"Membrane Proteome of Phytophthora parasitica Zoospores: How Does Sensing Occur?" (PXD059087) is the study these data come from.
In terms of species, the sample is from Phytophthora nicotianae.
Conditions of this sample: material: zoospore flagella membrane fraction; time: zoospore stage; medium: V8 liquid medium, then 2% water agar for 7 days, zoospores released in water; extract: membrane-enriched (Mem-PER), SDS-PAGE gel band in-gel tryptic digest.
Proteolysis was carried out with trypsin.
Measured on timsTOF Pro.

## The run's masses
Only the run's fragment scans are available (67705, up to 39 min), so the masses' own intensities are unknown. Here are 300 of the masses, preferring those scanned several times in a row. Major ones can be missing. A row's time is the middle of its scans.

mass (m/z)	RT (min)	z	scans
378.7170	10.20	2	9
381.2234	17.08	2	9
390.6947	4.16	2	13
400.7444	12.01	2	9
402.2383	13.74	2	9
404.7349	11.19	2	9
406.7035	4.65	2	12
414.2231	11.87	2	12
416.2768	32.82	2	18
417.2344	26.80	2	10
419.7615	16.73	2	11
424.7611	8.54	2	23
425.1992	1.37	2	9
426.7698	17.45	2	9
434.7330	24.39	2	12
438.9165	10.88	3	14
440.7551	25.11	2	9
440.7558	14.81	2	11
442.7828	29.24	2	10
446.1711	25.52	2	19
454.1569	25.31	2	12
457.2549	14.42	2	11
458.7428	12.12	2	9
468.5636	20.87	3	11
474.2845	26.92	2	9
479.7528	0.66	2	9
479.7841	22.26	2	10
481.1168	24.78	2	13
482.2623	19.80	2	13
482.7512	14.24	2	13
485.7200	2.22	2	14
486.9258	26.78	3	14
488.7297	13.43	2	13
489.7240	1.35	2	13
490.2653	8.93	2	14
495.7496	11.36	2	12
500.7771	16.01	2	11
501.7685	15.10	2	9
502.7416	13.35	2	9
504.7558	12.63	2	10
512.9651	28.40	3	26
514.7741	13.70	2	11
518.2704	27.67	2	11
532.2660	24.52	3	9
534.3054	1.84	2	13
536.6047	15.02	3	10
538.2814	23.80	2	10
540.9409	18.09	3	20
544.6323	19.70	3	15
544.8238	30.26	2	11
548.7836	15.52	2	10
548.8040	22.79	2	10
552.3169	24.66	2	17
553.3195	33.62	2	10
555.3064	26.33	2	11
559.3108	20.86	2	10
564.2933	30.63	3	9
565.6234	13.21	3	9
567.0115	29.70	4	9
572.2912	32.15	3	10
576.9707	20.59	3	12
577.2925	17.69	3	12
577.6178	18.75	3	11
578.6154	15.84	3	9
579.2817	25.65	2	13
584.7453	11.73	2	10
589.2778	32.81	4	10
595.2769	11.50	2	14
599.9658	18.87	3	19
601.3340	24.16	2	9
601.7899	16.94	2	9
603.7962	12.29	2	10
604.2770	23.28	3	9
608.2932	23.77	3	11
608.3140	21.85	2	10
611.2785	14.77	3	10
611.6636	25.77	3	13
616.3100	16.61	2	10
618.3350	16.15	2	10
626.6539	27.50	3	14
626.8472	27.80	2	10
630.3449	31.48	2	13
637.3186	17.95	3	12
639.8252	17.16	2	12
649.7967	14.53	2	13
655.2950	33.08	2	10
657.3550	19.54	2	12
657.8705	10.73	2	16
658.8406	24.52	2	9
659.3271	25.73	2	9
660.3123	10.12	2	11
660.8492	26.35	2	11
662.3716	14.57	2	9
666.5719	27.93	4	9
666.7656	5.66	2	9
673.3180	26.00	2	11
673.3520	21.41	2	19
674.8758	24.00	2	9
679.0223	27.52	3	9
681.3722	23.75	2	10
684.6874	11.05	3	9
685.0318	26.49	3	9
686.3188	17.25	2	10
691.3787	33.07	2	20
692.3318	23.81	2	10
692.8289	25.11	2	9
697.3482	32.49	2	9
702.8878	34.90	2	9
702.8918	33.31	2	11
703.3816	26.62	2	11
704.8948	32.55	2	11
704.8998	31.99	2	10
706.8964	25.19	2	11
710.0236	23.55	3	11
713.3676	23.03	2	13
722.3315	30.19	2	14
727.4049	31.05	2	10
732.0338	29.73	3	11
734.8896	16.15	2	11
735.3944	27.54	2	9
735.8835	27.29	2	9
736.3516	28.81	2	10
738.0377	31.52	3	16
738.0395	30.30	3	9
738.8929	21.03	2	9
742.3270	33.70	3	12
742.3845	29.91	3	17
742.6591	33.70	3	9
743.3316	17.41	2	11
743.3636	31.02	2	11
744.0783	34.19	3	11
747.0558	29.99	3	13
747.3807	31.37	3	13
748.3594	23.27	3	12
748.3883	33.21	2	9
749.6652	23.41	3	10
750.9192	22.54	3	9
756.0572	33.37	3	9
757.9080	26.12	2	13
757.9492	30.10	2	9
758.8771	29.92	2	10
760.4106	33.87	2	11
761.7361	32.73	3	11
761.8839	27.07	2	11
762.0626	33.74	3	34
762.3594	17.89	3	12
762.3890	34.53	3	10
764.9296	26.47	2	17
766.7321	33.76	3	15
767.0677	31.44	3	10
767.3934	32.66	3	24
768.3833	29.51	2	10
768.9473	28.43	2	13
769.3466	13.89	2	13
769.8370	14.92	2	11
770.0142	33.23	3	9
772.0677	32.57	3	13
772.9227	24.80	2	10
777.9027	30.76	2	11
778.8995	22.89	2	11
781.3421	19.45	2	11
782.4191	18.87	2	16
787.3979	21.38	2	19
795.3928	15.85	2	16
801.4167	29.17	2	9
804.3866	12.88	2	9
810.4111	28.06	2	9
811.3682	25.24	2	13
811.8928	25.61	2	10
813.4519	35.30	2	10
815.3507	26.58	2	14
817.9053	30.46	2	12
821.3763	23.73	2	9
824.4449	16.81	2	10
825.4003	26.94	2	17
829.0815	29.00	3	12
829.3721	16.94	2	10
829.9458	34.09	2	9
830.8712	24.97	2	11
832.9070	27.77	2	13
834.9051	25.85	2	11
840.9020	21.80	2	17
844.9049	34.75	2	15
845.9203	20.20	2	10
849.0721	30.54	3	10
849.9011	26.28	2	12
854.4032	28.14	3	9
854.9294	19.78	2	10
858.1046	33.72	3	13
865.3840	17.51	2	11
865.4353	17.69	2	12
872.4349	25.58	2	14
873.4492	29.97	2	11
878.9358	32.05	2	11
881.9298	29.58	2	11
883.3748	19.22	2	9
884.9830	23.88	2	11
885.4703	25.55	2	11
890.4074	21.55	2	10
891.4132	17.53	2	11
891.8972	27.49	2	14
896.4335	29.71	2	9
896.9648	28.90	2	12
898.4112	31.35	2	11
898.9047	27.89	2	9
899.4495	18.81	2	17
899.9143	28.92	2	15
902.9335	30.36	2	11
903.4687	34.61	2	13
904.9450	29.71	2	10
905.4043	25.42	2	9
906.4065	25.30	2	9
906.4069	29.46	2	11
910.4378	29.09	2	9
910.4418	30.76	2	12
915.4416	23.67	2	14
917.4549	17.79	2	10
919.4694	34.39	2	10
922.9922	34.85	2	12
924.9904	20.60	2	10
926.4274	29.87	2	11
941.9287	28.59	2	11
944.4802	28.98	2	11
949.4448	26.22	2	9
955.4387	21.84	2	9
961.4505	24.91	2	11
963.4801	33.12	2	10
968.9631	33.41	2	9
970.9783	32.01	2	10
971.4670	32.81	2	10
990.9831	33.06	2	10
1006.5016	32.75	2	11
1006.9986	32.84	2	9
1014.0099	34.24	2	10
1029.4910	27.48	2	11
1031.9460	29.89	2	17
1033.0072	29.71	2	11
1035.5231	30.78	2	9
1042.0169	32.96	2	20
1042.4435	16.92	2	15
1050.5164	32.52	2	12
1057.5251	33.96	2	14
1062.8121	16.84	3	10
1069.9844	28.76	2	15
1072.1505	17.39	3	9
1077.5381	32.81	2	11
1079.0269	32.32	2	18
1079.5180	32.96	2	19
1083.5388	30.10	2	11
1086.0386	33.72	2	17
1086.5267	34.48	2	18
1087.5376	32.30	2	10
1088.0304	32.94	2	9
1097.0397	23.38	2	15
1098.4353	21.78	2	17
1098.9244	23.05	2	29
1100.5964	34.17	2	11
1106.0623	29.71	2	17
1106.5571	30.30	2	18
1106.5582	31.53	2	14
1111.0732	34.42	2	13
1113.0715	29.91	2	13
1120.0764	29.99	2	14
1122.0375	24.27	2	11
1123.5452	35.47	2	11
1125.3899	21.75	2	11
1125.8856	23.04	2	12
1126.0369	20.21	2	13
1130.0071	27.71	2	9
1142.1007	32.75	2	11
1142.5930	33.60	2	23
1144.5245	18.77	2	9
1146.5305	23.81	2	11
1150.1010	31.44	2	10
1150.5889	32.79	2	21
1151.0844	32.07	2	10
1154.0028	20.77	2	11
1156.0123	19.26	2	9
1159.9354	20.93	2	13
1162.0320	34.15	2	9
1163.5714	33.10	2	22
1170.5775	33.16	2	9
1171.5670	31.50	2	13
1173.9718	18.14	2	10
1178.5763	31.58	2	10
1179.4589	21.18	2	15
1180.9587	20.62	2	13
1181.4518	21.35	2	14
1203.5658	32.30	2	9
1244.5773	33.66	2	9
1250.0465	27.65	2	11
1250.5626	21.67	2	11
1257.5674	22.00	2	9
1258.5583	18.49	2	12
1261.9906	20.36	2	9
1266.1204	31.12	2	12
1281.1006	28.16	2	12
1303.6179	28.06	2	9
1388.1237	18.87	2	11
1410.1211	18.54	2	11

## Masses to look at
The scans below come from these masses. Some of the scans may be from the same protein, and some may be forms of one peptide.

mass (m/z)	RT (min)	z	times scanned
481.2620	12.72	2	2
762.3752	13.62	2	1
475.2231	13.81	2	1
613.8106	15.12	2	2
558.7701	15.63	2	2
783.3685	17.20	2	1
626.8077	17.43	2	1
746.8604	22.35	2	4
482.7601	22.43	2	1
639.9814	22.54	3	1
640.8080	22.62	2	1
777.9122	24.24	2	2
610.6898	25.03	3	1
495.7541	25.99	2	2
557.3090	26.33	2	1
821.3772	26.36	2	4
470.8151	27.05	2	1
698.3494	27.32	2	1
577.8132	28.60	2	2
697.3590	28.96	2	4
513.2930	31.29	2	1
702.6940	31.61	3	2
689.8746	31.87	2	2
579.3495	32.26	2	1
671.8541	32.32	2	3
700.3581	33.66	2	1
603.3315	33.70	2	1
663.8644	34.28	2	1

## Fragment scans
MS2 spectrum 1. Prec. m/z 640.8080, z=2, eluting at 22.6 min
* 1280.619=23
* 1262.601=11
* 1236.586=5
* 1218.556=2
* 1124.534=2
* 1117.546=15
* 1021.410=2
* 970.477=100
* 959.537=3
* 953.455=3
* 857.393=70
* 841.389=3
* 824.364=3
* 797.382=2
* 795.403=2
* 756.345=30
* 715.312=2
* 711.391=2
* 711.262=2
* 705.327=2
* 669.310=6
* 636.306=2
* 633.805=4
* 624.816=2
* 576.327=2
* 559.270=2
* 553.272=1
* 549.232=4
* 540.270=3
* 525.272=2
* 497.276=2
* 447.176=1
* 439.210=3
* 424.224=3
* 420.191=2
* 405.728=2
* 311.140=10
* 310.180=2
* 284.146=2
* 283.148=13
Peak annotations: y2 at 310.180; y4 at 540.270; y5 at 669.310; y6 at 756.345; y7 at 857.393; y8 at 970.477; y9 at 1117.546; y9^2+ at 559.270; b2 at 311.140; b3 at 424.224; b4 at 525.272; y7-H2O^2+ at 420.191; y8-NH3 at 953.455; a2 at 283.148; a4 at 497.276; internal SETE at 447.176
Putative peptide: YFLTSETEYK (confidence 99%)
Protein: Uncharacterized protein (L914_13336, W2MZG4)

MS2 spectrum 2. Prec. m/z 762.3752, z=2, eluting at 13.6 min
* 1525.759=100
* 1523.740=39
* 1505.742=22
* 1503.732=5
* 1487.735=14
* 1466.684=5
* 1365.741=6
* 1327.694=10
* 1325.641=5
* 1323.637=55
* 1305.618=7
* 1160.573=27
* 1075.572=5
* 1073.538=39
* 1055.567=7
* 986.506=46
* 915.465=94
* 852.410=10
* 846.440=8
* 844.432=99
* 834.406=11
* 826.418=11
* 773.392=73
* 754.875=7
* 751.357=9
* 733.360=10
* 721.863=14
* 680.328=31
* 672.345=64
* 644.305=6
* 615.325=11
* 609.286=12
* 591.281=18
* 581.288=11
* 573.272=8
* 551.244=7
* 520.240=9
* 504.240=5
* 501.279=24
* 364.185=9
Peak annotations: y5 at 501.279; y6 at 615.325; y7 at 672.345; y8 at 773.392; y9 at 844.432; y10 at 915.465; y11 at 986.506; y12 at 1073.538; y13 at 1160.573; y14 at 1323.637; b3 at 364.185; b6 at 609.286; b7 at 680.328; b8 at 751.357; b9 at 852.410; y9-H2O at 826.418; y14-H2O at 1305.618; b5-H2O at 520.240; b6-H2O at 591.281; b8-H2O at 733.360; b9-H2O at 834.406
Putative peptide: SIYSSAAATGNPSAAR (confidence 99%)
Protein: Uncharacterized protein (L914_13336, W2MZG4)

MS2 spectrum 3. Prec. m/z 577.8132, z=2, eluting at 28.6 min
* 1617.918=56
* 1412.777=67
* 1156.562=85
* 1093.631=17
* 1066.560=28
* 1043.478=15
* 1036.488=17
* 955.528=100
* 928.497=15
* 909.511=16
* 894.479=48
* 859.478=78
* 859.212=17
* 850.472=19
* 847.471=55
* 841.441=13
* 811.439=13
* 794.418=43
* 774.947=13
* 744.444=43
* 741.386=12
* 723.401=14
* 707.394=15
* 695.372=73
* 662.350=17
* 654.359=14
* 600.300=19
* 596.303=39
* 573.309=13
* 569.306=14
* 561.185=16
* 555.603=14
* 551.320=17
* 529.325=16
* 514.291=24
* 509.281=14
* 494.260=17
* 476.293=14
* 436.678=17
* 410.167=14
Peak annotations: y4 at 509.281; y5 at 596.303; y6 at 695.372; y8 at 955.528; b8 at 894.479; y9-NH3 at 1066.560; precursor-NH3^2+ at 569.306
Putative peptide: AQFIVSFTNK (confidence 98%)
Protein: Uncharacterized protein (L914_13336, W2MZG4)

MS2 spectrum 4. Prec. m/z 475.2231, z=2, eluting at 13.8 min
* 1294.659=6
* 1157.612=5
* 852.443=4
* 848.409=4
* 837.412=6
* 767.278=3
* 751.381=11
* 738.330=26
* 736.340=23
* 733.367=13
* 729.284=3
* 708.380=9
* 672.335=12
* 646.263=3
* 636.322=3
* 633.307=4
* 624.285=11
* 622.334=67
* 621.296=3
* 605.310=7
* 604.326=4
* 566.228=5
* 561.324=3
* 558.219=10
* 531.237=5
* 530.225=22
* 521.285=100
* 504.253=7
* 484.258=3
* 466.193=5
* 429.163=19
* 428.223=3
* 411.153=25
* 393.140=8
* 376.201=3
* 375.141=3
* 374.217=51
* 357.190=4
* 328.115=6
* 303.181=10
Peak annotations: y2 at 303.181; y3 at 374.217; y4 at 521.285; y5 at 622.334; y6 at 751.381; b3 at 328.115; b4 at 429.163; y3-NH3 at 357.190; y4-NH3 at 504.253; y5-H2O at 604.326; y5-NH3 at 605.310; y6-H2O at 733.367; b4-H2O at 411.153; b5-H2O at 558.219
Putative peptide: [Gln->pyro-Glu]-QSETFAQR (confidence 99%)
Protein: Desumoylating isopeptidase 1 (AM587_10017584, A0A0W8D708)

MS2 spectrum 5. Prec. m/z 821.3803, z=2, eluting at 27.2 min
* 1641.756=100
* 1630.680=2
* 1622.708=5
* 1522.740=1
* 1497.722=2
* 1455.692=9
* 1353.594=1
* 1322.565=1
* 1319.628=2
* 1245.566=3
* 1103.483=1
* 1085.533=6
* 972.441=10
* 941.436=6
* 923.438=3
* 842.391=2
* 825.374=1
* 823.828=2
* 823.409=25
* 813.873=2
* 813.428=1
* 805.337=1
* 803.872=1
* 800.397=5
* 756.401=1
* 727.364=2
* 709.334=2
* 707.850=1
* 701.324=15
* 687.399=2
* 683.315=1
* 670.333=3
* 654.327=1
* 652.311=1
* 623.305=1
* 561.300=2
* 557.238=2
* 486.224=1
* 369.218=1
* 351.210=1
Peak annotations: y6 at 701.324; y7 at 800.397; y9 at 972.441; y10 at 1085.533; y11 at 1245.566; y13 at 1455.692; b5 at 557.238; b6 at 670.333; b9 at 941.436; b13 at 1353.594; y6-H2O at 683.315; b6-H2O at 652.311; b7-H2O at 709.334; b9-H2O at 923.438; precursor at 1641.756
Putative peptide: EGPIC[Carbamidomethyl]LGDVPDAENR (confidence 99%)
Protein: Ubiquitin carboxyl-terminal hydrolase (L915_15752, W2G5F5)

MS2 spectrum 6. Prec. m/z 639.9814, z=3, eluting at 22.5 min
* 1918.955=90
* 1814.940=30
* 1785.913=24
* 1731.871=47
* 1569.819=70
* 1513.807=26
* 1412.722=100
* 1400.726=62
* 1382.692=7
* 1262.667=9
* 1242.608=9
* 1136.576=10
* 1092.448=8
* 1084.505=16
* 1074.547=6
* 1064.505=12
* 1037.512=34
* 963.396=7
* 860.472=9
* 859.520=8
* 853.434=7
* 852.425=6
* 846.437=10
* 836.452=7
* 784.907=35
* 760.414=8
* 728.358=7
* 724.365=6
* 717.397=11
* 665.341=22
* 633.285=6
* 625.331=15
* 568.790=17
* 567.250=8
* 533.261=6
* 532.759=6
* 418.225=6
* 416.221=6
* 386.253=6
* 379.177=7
Peak annotations: y7^2+ at 418.225; y9 at 1037.512; y10 at 1136.576; y10^2+ at 568.790; y11^2+ at 625.331; y12 at 1412.722; y14^2+ at 784.907; y15 at 1731.871; y6-H2O at 760.414
Putative peptide: GEYGVYLVSDGTNKPYR (confidence 90%)
Protein: NADH dehydrogenase subunit 7 (nad7, A0A222AK51)

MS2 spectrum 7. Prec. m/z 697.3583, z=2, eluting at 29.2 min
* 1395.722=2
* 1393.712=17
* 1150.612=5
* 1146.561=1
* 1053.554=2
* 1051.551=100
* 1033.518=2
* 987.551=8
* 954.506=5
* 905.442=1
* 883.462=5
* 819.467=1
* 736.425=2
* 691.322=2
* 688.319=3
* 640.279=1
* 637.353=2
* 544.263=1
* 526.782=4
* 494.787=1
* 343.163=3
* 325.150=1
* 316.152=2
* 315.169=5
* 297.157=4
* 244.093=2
Peak annotations: y5 at 637.353; y6 at 736.425; y7 at 883.462; y8 at 954.506; y9 at 1051.551; y10 at 1150.612; b3 at 244.093; b4 at 343.163; b11 at 1146.561; y7-CH4SO at 819.467; y9-CH4SO at 987.551; b4-H2O at 325.150; b7-H2O at 640.279; a4 at 315.169; precursor at 1393.712
Putative peptide: EGGVPAM[Oxidation]VEFLTK (confidence 99%)
Protein: Desumoylating isopeptidase 1 (AM587_10017584, A0A0W8D708)

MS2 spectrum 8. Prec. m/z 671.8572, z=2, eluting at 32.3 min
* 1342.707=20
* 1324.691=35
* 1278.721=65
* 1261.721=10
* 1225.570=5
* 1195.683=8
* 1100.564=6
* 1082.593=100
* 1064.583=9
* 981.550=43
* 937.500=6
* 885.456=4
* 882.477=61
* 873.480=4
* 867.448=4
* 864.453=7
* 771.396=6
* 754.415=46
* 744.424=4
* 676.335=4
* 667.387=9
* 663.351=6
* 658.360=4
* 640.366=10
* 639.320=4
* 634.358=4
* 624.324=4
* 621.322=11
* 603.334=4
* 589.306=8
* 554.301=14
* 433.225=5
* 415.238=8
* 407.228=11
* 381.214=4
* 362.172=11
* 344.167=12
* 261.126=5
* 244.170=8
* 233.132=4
Peak annotations: y2 at 244.170; y3 at 407.228; y4 at 554.301; y5 at 667.387; y6 at 754.415; y7 at 882.477; y8 at 981.550; y9 at 1082.593; y10 at 1195.683; b2 at 261.126; b3 at 362.172; b5 at 589.306; b6 at 676.335; y7-H2O at 864.453; y7-NH3^2+ at 433.225; y9-H2O at 1064.583; b3-H2O at 344.167; b7-H2O at 771.396; a2 at 233.132; precursor-NH3^2+ at 663.351; precursor at 1342.707
Putative peptide: M[Oxidation]LTVQSIFYPK (confidence 99%)
Protein: Desumoylating isopeptidase 1 (AM587_10017584, A0A0W8D708)

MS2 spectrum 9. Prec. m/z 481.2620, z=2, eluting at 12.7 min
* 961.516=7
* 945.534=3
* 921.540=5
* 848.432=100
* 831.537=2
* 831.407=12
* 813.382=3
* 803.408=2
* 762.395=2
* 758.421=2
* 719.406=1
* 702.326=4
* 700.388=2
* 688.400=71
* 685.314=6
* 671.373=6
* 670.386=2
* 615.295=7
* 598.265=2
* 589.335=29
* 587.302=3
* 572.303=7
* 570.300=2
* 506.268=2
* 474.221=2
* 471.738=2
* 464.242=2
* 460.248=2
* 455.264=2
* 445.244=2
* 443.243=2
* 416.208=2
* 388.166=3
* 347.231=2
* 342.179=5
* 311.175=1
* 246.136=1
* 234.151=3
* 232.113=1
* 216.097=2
Peak annotations: y3 at 347.231; y5 at 589.335; y6 at 688.400; y7 at 848.432; b5 at 615.295; y5-NH3 at 572.303; y6-H2O at 670.386; y6-NH3 at 671.373; y7-NH3 at 831.407; y7-NH3^2+ at 416.208; b5-NH3 at 598.265; a5 at 587.302; precursor at 961.516; internal VQN at 342.179; internal C[Carbamidomethyl]VQ at 388.166; internal VQNL at 455.264
Putative peptide: IC[Carbamidomethyl]VQNLSK (confidence 99%)
Protein: Homoserine dehydrogenase (AM587_10017334, W2MV88)

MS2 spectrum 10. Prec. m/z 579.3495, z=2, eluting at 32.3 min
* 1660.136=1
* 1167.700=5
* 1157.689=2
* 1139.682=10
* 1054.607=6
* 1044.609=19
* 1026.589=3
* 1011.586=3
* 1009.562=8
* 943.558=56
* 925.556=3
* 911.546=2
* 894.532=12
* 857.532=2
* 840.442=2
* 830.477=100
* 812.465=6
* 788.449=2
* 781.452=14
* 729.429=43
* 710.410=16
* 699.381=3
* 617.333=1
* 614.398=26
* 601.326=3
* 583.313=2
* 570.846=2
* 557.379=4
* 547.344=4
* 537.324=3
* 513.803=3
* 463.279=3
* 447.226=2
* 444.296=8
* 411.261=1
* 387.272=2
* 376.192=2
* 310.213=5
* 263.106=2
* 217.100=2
Peak annotations: y3 at 387.272; y4 at 444.296; y5 at 557.379; y6 at 614.398; y7 at 729.429; y8 at 830.477; y9 at 943.558; y10 at 1044.609; b6 at 601.326; y8-H2O at 812.465; y9-H2O at 925.556; y9-H2O^2+ at 463.279; y10-H2O at 1026.589; y10-H2O^2+ at 513.803; b3-H2O at 310.213; b4-H2O at 411.261; b6-H2O at 583.313; precursor-NH3^2+ at 570.846; precursor at 1157.689
Putative peptide: LTITDGLGVIR (confidence 99%)
Protein: Homoserine dehydrogenase (AM587_10017334, W2MV88)
Probable second peptide in the scan: FDLAYTSVLK, 2+, precursor 578.82. Ions: b2 at 263.106; b4 at 447.226; y5 at 547.344; y6 at 710.410; y7 at 781.452; y8 at 894.532; y9 at 1009.562

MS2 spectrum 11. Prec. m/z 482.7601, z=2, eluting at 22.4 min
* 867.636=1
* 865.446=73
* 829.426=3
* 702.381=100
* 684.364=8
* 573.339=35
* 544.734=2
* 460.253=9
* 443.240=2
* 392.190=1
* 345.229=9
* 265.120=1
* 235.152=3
Peak annotations: y3 at 345.229; y4 at 460.253; y5 at 573.339; y6 at 702.381; y7 at 865.446
Putative peptide: VYELDGLR (confidence 99%)
Protein: Ubiquitin carboxyl-terminal hydrolase (L915_15752, W2G5F5)

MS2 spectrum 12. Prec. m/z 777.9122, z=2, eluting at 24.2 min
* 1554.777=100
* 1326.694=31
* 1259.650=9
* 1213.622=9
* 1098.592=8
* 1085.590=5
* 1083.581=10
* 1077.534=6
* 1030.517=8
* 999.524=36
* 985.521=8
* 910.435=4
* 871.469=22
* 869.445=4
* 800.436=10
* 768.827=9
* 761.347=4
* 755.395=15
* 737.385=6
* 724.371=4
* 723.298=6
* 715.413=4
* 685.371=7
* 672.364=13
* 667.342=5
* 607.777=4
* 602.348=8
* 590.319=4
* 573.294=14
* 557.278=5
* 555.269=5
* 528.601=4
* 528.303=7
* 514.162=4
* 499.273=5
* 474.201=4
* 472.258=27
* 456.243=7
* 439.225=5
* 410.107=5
Peak annotations: y4 at 472.258; y5 at 573.294; y6 at 672.364; y7 at 800.436; y8 at 871.469; y9 at 999.524; y10 at 1098.592; y11 at 1213.622; y12 at 1326.694; b7 at 755.395; b10 at 1083.581; b4-H2O at 439.225; b6-NH3 at 667.342; b7-H2O at 737.385; internal LDVQ at 456.243
Putative peptide: EVLDVQAQVTPEAR (confidence 99%)
Protein: Glyceraldehyde-3-phosphate dehydrogenase (AM587_10002631, A0A0W8CZC1)

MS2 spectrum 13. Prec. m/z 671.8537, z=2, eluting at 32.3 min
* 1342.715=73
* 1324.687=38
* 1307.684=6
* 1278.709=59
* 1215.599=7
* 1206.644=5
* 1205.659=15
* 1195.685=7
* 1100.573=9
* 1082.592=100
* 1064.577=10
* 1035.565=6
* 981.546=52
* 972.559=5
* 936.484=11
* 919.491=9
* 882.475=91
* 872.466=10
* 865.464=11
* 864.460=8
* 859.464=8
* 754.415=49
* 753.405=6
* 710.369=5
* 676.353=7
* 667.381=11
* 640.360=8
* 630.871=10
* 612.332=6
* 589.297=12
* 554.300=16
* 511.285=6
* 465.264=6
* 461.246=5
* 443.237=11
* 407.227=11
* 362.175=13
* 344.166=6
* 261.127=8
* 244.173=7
Same precursor as scan 8 and at about the same time. Recurring here: that scan's y3, y4, y5, y6, y7, y8, y9 and y10.
Peak annotations: y3 at 407.227; y4 at 554.300; y5 at 667.381; y6 at 754.415; y7 at 882.475; y8 at 981.546; y9 at 1082.592; y10 at 1195.685; b2 at 261.127; b3 at 362.175; b4 at 461.246; b5 at 589.297; b8 at 936.484; y7-H2O at 864.460; y9-H2O at 1064.577; b3-H2O at 344.166; b4-H2O at 443.237; b6-CH4SO at 612.332; precursor at 1342.715
Putative peptide: M[Oxidation]LTVQSIFYPK (confidence 90%)
Protein: Desumoylating isopeptidase 1 (AM587_10017584, A0A0W8D708)

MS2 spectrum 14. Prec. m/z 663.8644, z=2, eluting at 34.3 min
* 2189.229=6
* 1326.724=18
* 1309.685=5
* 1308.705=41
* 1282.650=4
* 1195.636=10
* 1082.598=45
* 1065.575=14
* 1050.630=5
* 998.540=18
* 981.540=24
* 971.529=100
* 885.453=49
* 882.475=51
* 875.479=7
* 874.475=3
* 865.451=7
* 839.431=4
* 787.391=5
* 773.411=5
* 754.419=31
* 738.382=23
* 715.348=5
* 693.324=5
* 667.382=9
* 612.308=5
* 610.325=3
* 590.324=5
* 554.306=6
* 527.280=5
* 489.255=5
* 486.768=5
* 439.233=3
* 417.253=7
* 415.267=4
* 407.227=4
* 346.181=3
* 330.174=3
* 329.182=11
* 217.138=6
Relative to scan 13, this peptide measures about 15.98 Da lighter. Recurring here: scan 13's y3, y4, y5, y6, y7, y8 and y9.
Peak annotations: y3 at 407.227; y4 at 554.306; y5 at 667.382; y6 at 754.419; y7 at 882.475; y8 at 981.540; y9 at 1082.598; b3 at 346.181; b7 at 773.411; y7-NH3 at 865.451; y9-NH3 at 1065.575; a2 at 217.138; precursor at 1326.724; internal TVQ at 329.182
Putative peptide: MLTVQSIFYPK (confidence 99%)
Protein: Desumoylating isopeptidase 1 (AM587_10017584, A0A0W8D708)

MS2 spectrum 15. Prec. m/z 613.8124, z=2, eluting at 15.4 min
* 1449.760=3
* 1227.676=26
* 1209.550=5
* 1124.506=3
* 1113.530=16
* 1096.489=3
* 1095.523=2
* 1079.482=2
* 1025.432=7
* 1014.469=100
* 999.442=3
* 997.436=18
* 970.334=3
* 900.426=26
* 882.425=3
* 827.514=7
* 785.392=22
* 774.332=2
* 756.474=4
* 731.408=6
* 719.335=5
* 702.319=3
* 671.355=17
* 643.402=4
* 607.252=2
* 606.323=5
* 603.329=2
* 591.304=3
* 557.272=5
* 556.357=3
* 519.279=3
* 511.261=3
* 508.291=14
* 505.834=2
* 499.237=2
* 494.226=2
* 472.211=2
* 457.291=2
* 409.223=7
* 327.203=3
Peak annotations: y3 at 409.223; y4 at 508.291; y5 at 671.355; y6 at 785.392; y7 at 900.426; y8 at 1014.469; y9 at 1113.530; y9^2+ at 557.272; b3 at 327.203; b6 at 719.335; y7-H2O at 882.425; y8-NH3 at 997.436; y9-H2O at 1095.523; b6-NH3 at 702.319
Putative peptide: IVNDNYVYAR (confidence 99%)
Protein: Nucleolar protein 56 (AM587_10017105, A0A0W8BY89)

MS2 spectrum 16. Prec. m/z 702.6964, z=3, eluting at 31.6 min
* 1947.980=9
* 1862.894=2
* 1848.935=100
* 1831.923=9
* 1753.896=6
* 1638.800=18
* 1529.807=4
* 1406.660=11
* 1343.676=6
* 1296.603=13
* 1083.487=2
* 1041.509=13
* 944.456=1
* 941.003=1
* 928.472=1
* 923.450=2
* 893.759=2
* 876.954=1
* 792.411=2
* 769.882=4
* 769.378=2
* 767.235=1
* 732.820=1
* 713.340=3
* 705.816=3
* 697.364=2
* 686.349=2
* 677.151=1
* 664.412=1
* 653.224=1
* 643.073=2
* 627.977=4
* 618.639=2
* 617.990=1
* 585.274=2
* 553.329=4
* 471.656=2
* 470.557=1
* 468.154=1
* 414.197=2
Peak annotations: y6 at 792.411; y10 at 1296.603; y12^2+ at 769.378; y13 at 1638.800; y15 at 1848.935; y16 at 1947.980; y11-H2O at 1406.660; y15-NH3 at 1831.923; b7-H2O at 664.412
Putative peptide: ASVPLTLQPDYEAHFYVR (confidence 90%)
Protein: Homoserine dehydrogenase (AM587_10017334, W2MV88)

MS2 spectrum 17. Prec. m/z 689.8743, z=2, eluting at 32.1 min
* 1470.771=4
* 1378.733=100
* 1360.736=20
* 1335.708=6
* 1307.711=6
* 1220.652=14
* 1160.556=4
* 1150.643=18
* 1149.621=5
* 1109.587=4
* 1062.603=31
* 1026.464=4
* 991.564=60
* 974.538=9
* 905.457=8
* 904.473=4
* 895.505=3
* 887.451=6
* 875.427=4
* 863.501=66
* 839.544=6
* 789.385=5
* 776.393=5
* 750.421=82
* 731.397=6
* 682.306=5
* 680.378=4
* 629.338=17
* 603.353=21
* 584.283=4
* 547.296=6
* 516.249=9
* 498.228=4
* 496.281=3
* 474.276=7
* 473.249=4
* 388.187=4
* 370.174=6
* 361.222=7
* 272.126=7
Peak annotations: y3 at 361.222; y5 at 603.353; y6 at 750.421; y7 at 863.501; y8 at 991.564; y8^2+ at 496.281; y9 at 1062.603; y10 at 1149.621; y11 at 1220.652; y12 at 1307.711; b5 at 388.187; b6 at 516.249; b7 at 629.338; b8 at 776.393; b9 at 905.457; y8-NH3 at 974.538; b5-H2O at 370.174; b6-H2O at 498.228
Putative peptide: ASASAQLFEIVSR (confidence 99%)
Protein: Uncharacterized protein (L914_13336, W2MZG4)

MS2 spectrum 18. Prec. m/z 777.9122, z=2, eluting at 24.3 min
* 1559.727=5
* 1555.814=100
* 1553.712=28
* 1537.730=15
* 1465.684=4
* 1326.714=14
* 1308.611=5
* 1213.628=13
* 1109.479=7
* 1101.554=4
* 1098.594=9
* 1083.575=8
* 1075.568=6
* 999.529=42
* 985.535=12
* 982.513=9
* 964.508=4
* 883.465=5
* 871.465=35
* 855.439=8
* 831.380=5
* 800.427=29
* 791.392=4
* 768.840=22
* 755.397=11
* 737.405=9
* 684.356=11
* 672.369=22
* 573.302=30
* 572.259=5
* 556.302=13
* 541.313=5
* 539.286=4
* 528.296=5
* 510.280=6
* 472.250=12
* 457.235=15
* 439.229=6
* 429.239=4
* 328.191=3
Same precursor as scan 12 and at about the same time. The peaks in common include that scan's y5, y6, y7, y8, y9, y10, y11 and y12.
Peak annotations: y4 at 472.250; y5 at 573.302; y6 at 672.369; y7 at 800.427; y8 at 871.465; y9 at 999.529; y10 at 1098.594; y11 at 1213.628; y12 at 1326.714; b4 at 457.235; b5 at 556.302; b6 at 684.356; b7 at 755.397; b8 at 883.465; b9 at 982.513; b10 at 1083.575; b9-H2O at 964.508; a4 at 429.239; internal VLD at 328.191
Putative peptide: EVLDVQAQVTPEAR (confidence 99%)
Protein: Glyceraldehyde-3-phosphate dehydrogenase (AM587_10002631, A0A0W8CZC1)

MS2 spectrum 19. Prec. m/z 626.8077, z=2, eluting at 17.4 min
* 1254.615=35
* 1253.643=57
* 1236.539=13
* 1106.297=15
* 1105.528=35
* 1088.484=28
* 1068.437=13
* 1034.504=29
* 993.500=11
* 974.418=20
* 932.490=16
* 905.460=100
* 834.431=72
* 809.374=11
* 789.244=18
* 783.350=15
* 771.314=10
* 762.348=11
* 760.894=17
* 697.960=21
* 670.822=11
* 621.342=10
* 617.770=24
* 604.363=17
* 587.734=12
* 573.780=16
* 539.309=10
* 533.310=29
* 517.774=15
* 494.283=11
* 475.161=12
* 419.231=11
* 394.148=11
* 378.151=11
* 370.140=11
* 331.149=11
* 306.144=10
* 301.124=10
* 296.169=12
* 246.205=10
Peak annotations: y6 at 604.363; y8 at 834.431; y9 at 905.460; y10 at 1034.504; y11 at 1105.528; b11-H2O at 1088.484
Putative peptide: FAEADDATSVVK (confidence 90%)
Protein: Uncharacterized protein (L914_13336, W2MZG4)

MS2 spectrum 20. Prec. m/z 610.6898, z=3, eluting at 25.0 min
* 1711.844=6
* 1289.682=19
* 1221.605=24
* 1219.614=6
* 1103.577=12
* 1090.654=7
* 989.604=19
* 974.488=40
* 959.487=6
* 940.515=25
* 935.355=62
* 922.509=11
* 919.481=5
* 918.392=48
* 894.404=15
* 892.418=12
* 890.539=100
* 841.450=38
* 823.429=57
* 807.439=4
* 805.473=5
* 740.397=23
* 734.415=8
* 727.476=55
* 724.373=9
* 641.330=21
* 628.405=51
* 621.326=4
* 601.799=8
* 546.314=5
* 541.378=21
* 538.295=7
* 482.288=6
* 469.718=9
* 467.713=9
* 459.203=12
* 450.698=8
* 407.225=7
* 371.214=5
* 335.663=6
Peak annotations: y5 at 541.378; y6 at 628.405; y7 at 727.476; y8 at 890.539; y9 at 989.604; y10 at 1090.654; b6 at 641.330; b7 at 740.397; b8 at 841.450; b9 at 940.515; b10 at 1103.577; b12 at 1289.682; b8-H2O at 823.429; b9-H2O at 922.509
Putative peptide: TGKPQEVTVYVSPVVVK (confidence 90%)
Protein: Homoserine dehydrogenase (AM587_10017334, W2MV88)

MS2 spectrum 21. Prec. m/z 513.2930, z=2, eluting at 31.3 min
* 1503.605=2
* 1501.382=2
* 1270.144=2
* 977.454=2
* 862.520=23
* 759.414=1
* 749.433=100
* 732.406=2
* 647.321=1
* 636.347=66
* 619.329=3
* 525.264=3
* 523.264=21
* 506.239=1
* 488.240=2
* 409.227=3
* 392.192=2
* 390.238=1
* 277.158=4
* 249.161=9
Peak annotations: y3 at 409.227; y4 at 523.264; y5 at 636.347; y6 at 749.433; y7 at 862.520; b2 at 277.158; b3 at 390.238; y3-NH3 at 392.192; y4-NH3 at 506.239; y5-NH3 at 619.329; y6-NH3 at 732.406; a2 at 249.161
Putative peptide: YLIINFSR (confidence 99%)
Protein: Amino acid transporter (AM587_10014427, A0A0W8DVK7)

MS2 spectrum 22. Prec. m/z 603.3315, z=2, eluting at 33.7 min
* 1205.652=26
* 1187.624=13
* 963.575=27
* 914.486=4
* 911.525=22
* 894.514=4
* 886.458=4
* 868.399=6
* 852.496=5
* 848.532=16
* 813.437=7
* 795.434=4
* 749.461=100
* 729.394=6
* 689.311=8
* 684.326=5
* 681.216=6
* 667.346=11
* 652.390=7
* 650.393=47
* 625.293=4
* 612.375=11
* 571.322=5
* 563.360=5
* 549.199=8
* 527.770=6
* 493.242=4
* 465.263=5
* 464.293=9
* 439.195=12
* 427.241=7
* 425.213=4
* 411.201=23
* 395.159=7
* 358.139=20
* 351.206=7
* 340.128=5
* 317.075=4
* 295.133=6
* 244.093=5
Peak annotations: y3 at 351.206; y4 at 464.293; y5 at 563.360; y6 at 650.393; y7 at 749.461; y8 at 848.532; b2 at 244.093; b3 at 358.139; b3-H2O at 340.128; b4-H2O at 439.195
Putative peptide: ENNVVSVLFGK (confidence 99%)
Protein: Glyceraldehyde-3-phosphate dehydrogenase (AM587_10002631, A0A0W8CZC1)

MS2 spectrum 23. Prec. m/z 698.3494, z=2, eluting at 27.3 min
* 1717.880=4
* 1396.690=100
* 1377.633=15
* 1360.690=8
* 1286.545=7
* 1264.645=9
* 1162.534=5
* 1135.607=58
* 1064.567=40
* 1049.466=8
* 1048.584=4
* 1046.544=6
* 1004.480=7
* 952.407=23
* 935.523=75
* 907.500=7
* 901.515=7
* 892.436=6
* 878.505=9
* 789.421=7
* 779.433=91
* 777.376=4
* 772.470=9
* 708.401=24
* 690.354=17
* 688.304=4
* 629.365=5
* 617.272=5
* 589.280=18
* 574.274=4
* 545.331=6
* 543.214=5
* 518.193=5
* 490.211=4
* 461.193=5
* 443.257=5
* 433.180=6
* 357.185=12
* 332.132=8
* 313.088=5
Peak annotations: y5 at 545.331; y6 at 708.401; y7 at 779.433; y8 at 878.505; y9 at 935.523; y10 at 1064.567; y11 at 1135.607; y12 at 1264.645; b3 at 332.132; b5 at 518.193; b6 at 617.272; b7 at 688.304; y10-H2O at 1046.544
Putative peptide: MEAEGVAYDAVLK (confidence 99%)
Protein: Homoserine dehydrogenase (AM587_10017334, W2MV88)

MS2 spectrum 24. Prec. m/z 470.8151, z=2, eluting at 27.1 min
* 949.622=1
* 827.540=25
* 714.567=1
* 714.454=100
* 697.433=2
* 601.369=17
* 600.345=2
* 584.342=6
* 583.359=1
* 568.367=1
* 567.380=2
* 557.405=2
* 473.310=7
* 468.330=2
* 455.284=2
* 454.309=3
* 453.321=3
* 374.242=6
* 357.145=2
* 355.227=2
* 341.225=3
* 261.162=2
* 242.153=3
Peak annotations: y3 at 374.242; y4 at 473.310; y5 at 601.369; y6 at 714.454; y7 at 827.540; y5-NH3 at 584.342; y6-NH3 at 697.433; internal LQ at 242.153
Putative peptide: IILQVLNK (confidence 99%)
Protein: NADH dehydrogenase subunit 7 (nad7, A0A222AK51)

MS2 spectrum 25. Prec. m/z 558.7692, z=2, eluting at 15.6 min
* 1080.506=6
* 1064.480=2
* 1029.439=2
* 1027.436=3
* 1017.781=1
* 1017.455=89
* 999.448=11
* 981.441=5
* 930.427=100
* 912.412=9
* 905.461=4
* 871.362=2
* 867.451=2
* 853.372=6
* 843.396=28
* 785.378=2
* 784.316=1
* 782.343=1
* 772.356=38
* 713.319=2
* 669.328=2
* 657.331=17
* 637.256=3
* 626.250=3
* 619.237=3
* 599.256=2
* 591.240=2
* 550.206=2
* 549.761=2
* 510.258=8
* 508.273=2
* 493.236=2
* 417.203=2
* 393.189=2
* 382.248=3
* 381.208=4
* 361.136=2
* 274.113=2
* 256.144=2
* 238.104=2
Peak annotations: y3 at 381.208; y4 at 510.258; y5 at 657.331; y6 at 772.356; y7 at 843.396; y8 at 930.427; y9 at 1017.455; y4-NH3 at 493.236; y8-H2O at 912.412; y9-H2O at 999.448; precursor-H2O^2+ at 549.761; internal SSAD at 361.136
Putative peptide: VSSADFEYAK (confidence 99%)
Protein: Homoserine dehydrogenase (AM587_10017334, W2MV88)

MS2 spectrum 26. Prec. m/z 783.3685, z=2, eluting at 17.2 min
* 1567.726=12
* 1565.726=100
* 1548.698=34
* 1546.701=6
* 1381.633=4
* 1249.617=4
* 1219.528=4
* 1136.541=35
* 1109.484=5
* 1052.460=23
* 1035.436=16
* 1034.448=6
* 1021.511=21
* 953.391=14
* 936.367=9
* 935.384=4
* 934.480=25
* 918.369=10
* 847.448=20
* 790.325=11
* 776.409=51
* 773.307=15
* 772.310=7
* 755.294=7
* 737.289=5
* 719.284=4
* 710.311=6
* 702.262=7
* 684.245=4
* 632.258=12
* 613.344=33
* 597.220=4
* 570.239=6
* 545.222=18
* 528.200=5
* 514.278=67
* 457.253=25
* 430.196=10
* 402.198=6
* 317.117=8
Peak annotations: y5 at 457.253; y6 at 514.278; y7 at 613.344; y8 at 776.409; y9 at 847.448; y10 at 934.480; y11 at 1021.511; y12 at 1136.541; y13 at 1249.617; b4 at 430.196; b5 at 545.222; b6 at 632.258; b7 at 719.284; b8 at 790.325; b9 at 953.391; b10 at 1052.460; b11 at 1109.484; b5-NH3 at 528.200; b7-NH3 at 702.262; b8-H2O at 772.310; b8-NH3 at 773.307; b9-H2O at 935.384; b9-NH3 at 936.367; b10-H2O at 1034.448; b10-NH3 at 1035.436; a4 at 402.198; precursor at 1565.726
Putative peptide: SDNLDSSAYVGPGAGR (confidence 99%)
Protein: Homoserine dehydrogenase (AM587_10017334, W2MV88)

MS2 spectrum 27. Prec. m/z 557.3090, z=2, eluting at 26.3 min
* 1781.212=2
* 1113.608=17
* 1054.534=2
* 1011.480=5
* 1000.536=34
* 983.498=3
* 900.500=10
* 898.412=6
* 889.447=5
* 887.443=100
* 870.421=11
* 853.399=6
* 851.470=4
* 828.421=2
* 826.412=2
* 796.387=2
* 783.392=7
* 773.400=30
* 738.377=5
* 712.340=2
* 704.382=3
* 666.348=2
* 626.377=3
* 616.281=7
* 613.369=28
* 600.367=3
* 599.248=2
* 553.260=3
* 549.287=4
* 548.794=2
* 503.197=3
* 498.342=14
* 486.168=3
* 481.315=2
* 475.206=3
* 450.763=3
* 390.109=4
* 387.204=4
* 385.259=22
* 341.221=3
Peak annotations: y3 at 385.259; y4 at 498.342; y5 at 613.369; y6 at 773.400; y6^2+ at 387.204; y7 at 887.443; y8 at 1000.536; b3 at 341.221; b5 at 616.281; b7 at 826.412; y4-NH3 at 481.315; y7-NH3 at 870.421; y8-NH3 at 983.498; b5-NH3 at 599.248; b6-NH3 at 712.340; precursor-NH3^2+ at 548.794; precursor at 1113.608; internal NC[Carbamidomethyl]D at 390.109; internal LNC[Carbamidomethyl]D at 503.197
Putative peptide: LLNC[Carbamidomethyl]DIPLR (confidence 99%)
Protein: NADH dehydrogenase subunit 7 (nad7, A0A222AK51)

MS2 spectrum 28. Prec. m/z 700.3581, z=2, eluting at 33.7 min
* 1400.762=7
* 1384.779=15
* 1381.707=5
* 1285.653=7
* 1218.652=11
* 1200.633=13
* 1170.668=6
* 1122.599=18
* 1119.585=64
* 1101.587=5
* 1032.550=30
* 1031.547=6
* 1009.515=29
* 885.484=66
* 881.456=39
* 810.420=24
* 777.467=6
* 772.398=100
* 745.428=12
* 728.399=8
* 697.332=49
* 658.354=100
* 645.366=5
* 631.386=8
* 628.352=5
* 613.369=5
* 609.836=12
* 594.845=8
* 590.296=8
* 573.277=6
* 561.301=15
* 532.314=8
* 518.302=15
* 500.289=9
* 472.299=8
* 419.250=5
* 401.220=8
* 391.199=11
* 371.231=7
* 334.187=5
Peak annotations: y5 at 697.332; y6 at 810.420; y7 at 881.456; y8 at 1009.515; y9 at 1122.599; y10 at 1285.653; b3 at 391.199; b5 at 590.296
Putative peptide: NYLQALPYFDR (confidence 99%)
Protein: NADH dehydrogenase subunit 7 (nad7, A0A222AK51)

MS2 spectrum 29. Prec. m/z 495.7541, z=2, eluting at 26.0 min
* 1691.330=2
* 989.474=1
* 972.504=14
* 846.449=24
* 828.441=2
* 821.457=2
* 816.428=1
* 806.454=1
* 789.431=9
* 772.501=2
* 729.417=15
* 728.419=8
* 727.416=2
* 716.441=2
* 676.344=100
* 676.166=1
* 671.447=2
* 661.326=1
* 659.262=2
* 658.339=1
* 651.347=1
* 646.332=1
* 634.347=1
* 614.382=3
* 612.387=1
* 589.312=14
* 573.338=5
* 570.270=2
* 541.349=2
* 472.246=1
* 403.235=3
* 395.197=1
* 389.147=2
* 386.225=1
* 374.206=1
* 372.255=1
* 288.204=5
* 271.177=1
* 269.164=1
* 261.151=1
Peak annotations: y2 at 288.204; y3 at 403.235; y4 at 589.312; y5 at 676.344; y6 at 789.431; y7 at 846.449; y2-NH3 at 271.177; y5-H2O at 658.339; y7-H2O at 828.441; b6-H2O at 570.270; internal SWD at 389.147
Putative peptide: GSGISWDLR (confidence 99%)
Protein: NADH dehydrogenase subunit 7 (nad7, A0A222AK51)

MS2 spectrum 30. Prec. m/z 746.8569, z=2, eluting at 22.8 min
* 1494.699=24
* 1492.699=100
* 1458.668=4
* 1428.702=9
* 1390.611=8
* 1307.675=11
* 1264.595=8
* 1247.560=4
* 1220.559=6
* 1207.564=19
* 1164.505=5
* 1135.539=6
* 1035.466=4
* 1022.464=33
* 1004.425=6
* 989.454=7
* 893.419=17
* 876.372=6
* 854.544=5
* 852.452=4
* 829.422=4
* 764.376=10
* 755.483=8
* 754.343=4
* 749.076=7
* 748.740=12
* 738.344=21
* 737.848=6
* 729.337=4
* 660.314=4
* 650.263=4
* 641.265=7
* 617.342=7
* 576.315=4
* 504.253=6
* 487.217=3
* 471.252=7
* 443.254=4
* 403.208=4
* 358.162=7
Peak annotations: y3 at 403.208; y4 at 504.253; y5 at 617.342; y6 at 764.376; y7 at 893.419; y8 at 1022.464; y9 at 1135.539; y10 at 1264.595; b3 at 358.162; b4 at 471.252; b6 at 729.337; b7 at 876.372; b8 at 989.454; y7-CH4SO at 829.422; y10-NH3 at 1247.560; a4 at 443.254; precursor-H2O^2+ at 737.848; precursor-NH3^2+ at 738.344; precursor at 1492.699
Putative peptide: LDEIEEM[Oxidation]LTNNR (confidence 99%)
Protein: NADH dehydrogenase subunit 7 (nad7, A0A222AK51)

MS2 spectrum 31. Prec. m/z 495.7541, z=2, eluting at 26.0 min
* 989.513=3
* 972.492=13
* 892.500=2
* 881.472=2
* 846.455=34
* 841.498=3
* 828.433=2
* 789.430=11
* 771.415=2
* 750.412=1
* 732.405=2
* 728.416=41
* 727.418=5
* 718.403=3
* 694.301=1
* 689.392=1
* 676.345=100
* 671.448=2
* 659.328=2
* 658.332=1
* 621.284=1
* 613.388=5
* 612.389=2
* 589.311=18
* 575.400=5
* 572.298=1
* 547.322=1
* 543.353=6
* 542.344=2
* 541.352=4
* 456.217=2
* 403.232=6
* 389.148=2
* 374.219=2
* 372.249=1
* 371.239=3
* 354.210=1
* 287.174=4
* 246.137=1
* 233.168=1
The same precursor as scan 29 and at about the same time. The peaks in common include scan 29's y3, y4, y5, y6 and y7.
Peak annotations: y3 at 403.232; y4 at 589.311; y5 at 676.345; y6 at 789.430; y7 at 846.455; y5-H2O at 658.332; y6-H2O at 771.415; y7-H2O at 828.433; internal SWD at 389.148
Putative peptide: GSGISWDLR (confidence 99%)
Protein: NADH dehydrogenase subunit 7 (nad7, A0A222AK51)
Probable second peptide in the scan: FIDAGIPVR, 2+, precursor 494.29. Ions: y3 at 371.239; y5 at 541.352; y6 at 612.389; y7 at 727.418

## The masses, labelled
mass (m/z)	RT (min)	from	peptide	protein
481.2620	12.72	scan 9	IC[Carbamidomethyl]VQNLSK	Homoserine dehydrogenase (W2MV88)
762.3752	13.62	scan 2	SIYSSAAATGNPSAAR	Uncharacterized protein (W2MZG4)
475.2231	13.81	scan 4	[Gln->pyro-Glu]-QSETFAQR	Desumoylating isopeptidase 1 (A0A0W8D708)
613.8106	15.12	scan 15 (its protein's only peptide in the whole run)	IVNDNYVYAR	Nucleolar protein 56 (A0A0W8BY89) (rests on one peptide)
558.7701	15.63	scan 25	VSSADFEYAK	Homoserine dehydrogenase (W2MV88)
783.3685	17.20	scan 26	SDNLDSSAYVGPGAGR	Homoserine dehydrogenase (W2MV88)
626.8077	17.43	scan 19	FAEADDATSVVK	Uncharacterized protein (W2MZG4)
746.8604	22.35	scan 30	LDEIEEM[Oxidation]LTNNR	nad7
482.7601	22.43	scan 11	VYELDGLR	Ubiquitin carboxyl-terminal hydrolase (W2G5F5)
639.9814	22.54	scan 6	GEYGVYLVSDGTNKPYR	nad7
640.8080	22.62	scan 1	YFLTSETEYK	Uncharacterized protein (W2MZG4)
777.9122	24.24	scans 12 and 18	EVLDVQAQVTPEAR	Glyceraldehyde-3-phosphate dehydrogenase (A0A0W8CZC1)
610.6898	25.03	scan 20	TGKPQEVTVYVSPVVVK	Homoserine dehydrogenase (W2MV88)
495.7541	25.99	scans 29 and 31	GSGISWDLR	nad7
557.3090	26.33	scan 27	LLNC[Carbamidomethyl]DIPLR	nad7
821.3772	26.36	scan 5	EGPIC[Carbamidomethyl]LGDVPDAENR	Ubiquitin carboxyl-terminal hydrolase (W2G5F5)
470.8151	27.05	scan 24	IILQVLNK	nad7
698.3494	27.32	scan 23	MEAEGVAYDAVLK	Homoserine dehydrogenase (W2MV88)
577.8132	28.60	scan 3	AQFIVSFTNK	Uncharacterized protein (W2MZG4)
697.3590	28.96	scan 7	EGGVPAM[Oxidation]VEFLTK	Desumoylating isopeptidase 1 (A0A0W8D708)
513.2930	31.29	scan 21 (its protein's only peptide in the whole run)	YLIINFSR	Amino acid transporter (A0A0W8DVK7) (rests on one peptide)
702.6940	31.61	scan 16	ASVPLTLQPDYEAHFYVR	Homoserine dehydrogenase (W2MV88)
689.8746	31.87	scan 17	ASASAQLFEIVSR	Uncharacterized protein (W2MZG4)
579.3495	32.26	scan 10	LTITDGLGVIR	Homoserine dehydrogenase (W2MV88)
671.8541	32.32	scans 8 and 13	M[Oxidation]LTVQSIFYPK	Desumoylating isopeptidase 1 (A0A0W8D708)
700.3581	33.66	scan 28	NYLQALPYFDR	nad7
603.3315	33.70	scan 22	ENNVVSVLFGK	Glyceraldehyde-3-phosphate dehydrogenase (A0A0W8CZC1)
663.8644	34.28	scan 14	MLTVQSIFYPK	Desumoylating isopeptidase 1 (A0A0W8D708)

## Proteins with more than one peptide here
- Scans 1, 2, 3, 17 and 19: 5 peptides of Uncharacterized protein (L914_13336, W2MZG4). These scans cover residues 139-148, 169-178, 377-388, 1445-1457 and 1496-1511 of its 2106 residues.
- Scans 4, 7, 8, 13 and 14: 3 peptides of Desumoylating isopeptidase 1 (AM587_10017584, A0A0W8D708). These scans cover residues 511-531 and 560-570 of its 1146 residues.
- Scans 5 and 11: 2 peptides of Ubiquitin carboxyl-terminal hydrolase (L915_15752, W2G5F5). These scans cover residues 169-191 of its 313 residues.
- Scans 6, 24, 27, 28, 29, 30 and 31: 6 peptides of NADH dehydrogenase subunit 7 (nad7, A0A222AK51). These scans cover residues 57-67, 87-95, 184-195, 224-232, 272-279 and 334-350 of its 392 residues.
- Scans 9, 10, 16, 20, 23, 25 and 26: 7 peptides of Homoserine dehydrogenase (AM587_10017334, W2MV88). These scans cover residues 44-51, 175-187, 237-246, 268-284, 303-318 and 344-372 of its 436 residues.
- Scans 12, 18 and 22: 2 peptides of Glyceraldehyde-3-phosphate dehydrogenase (AM587_10002631, A0A0W8CZC1). These scans cover residues 42-52 and 113-126 of its 524 residues.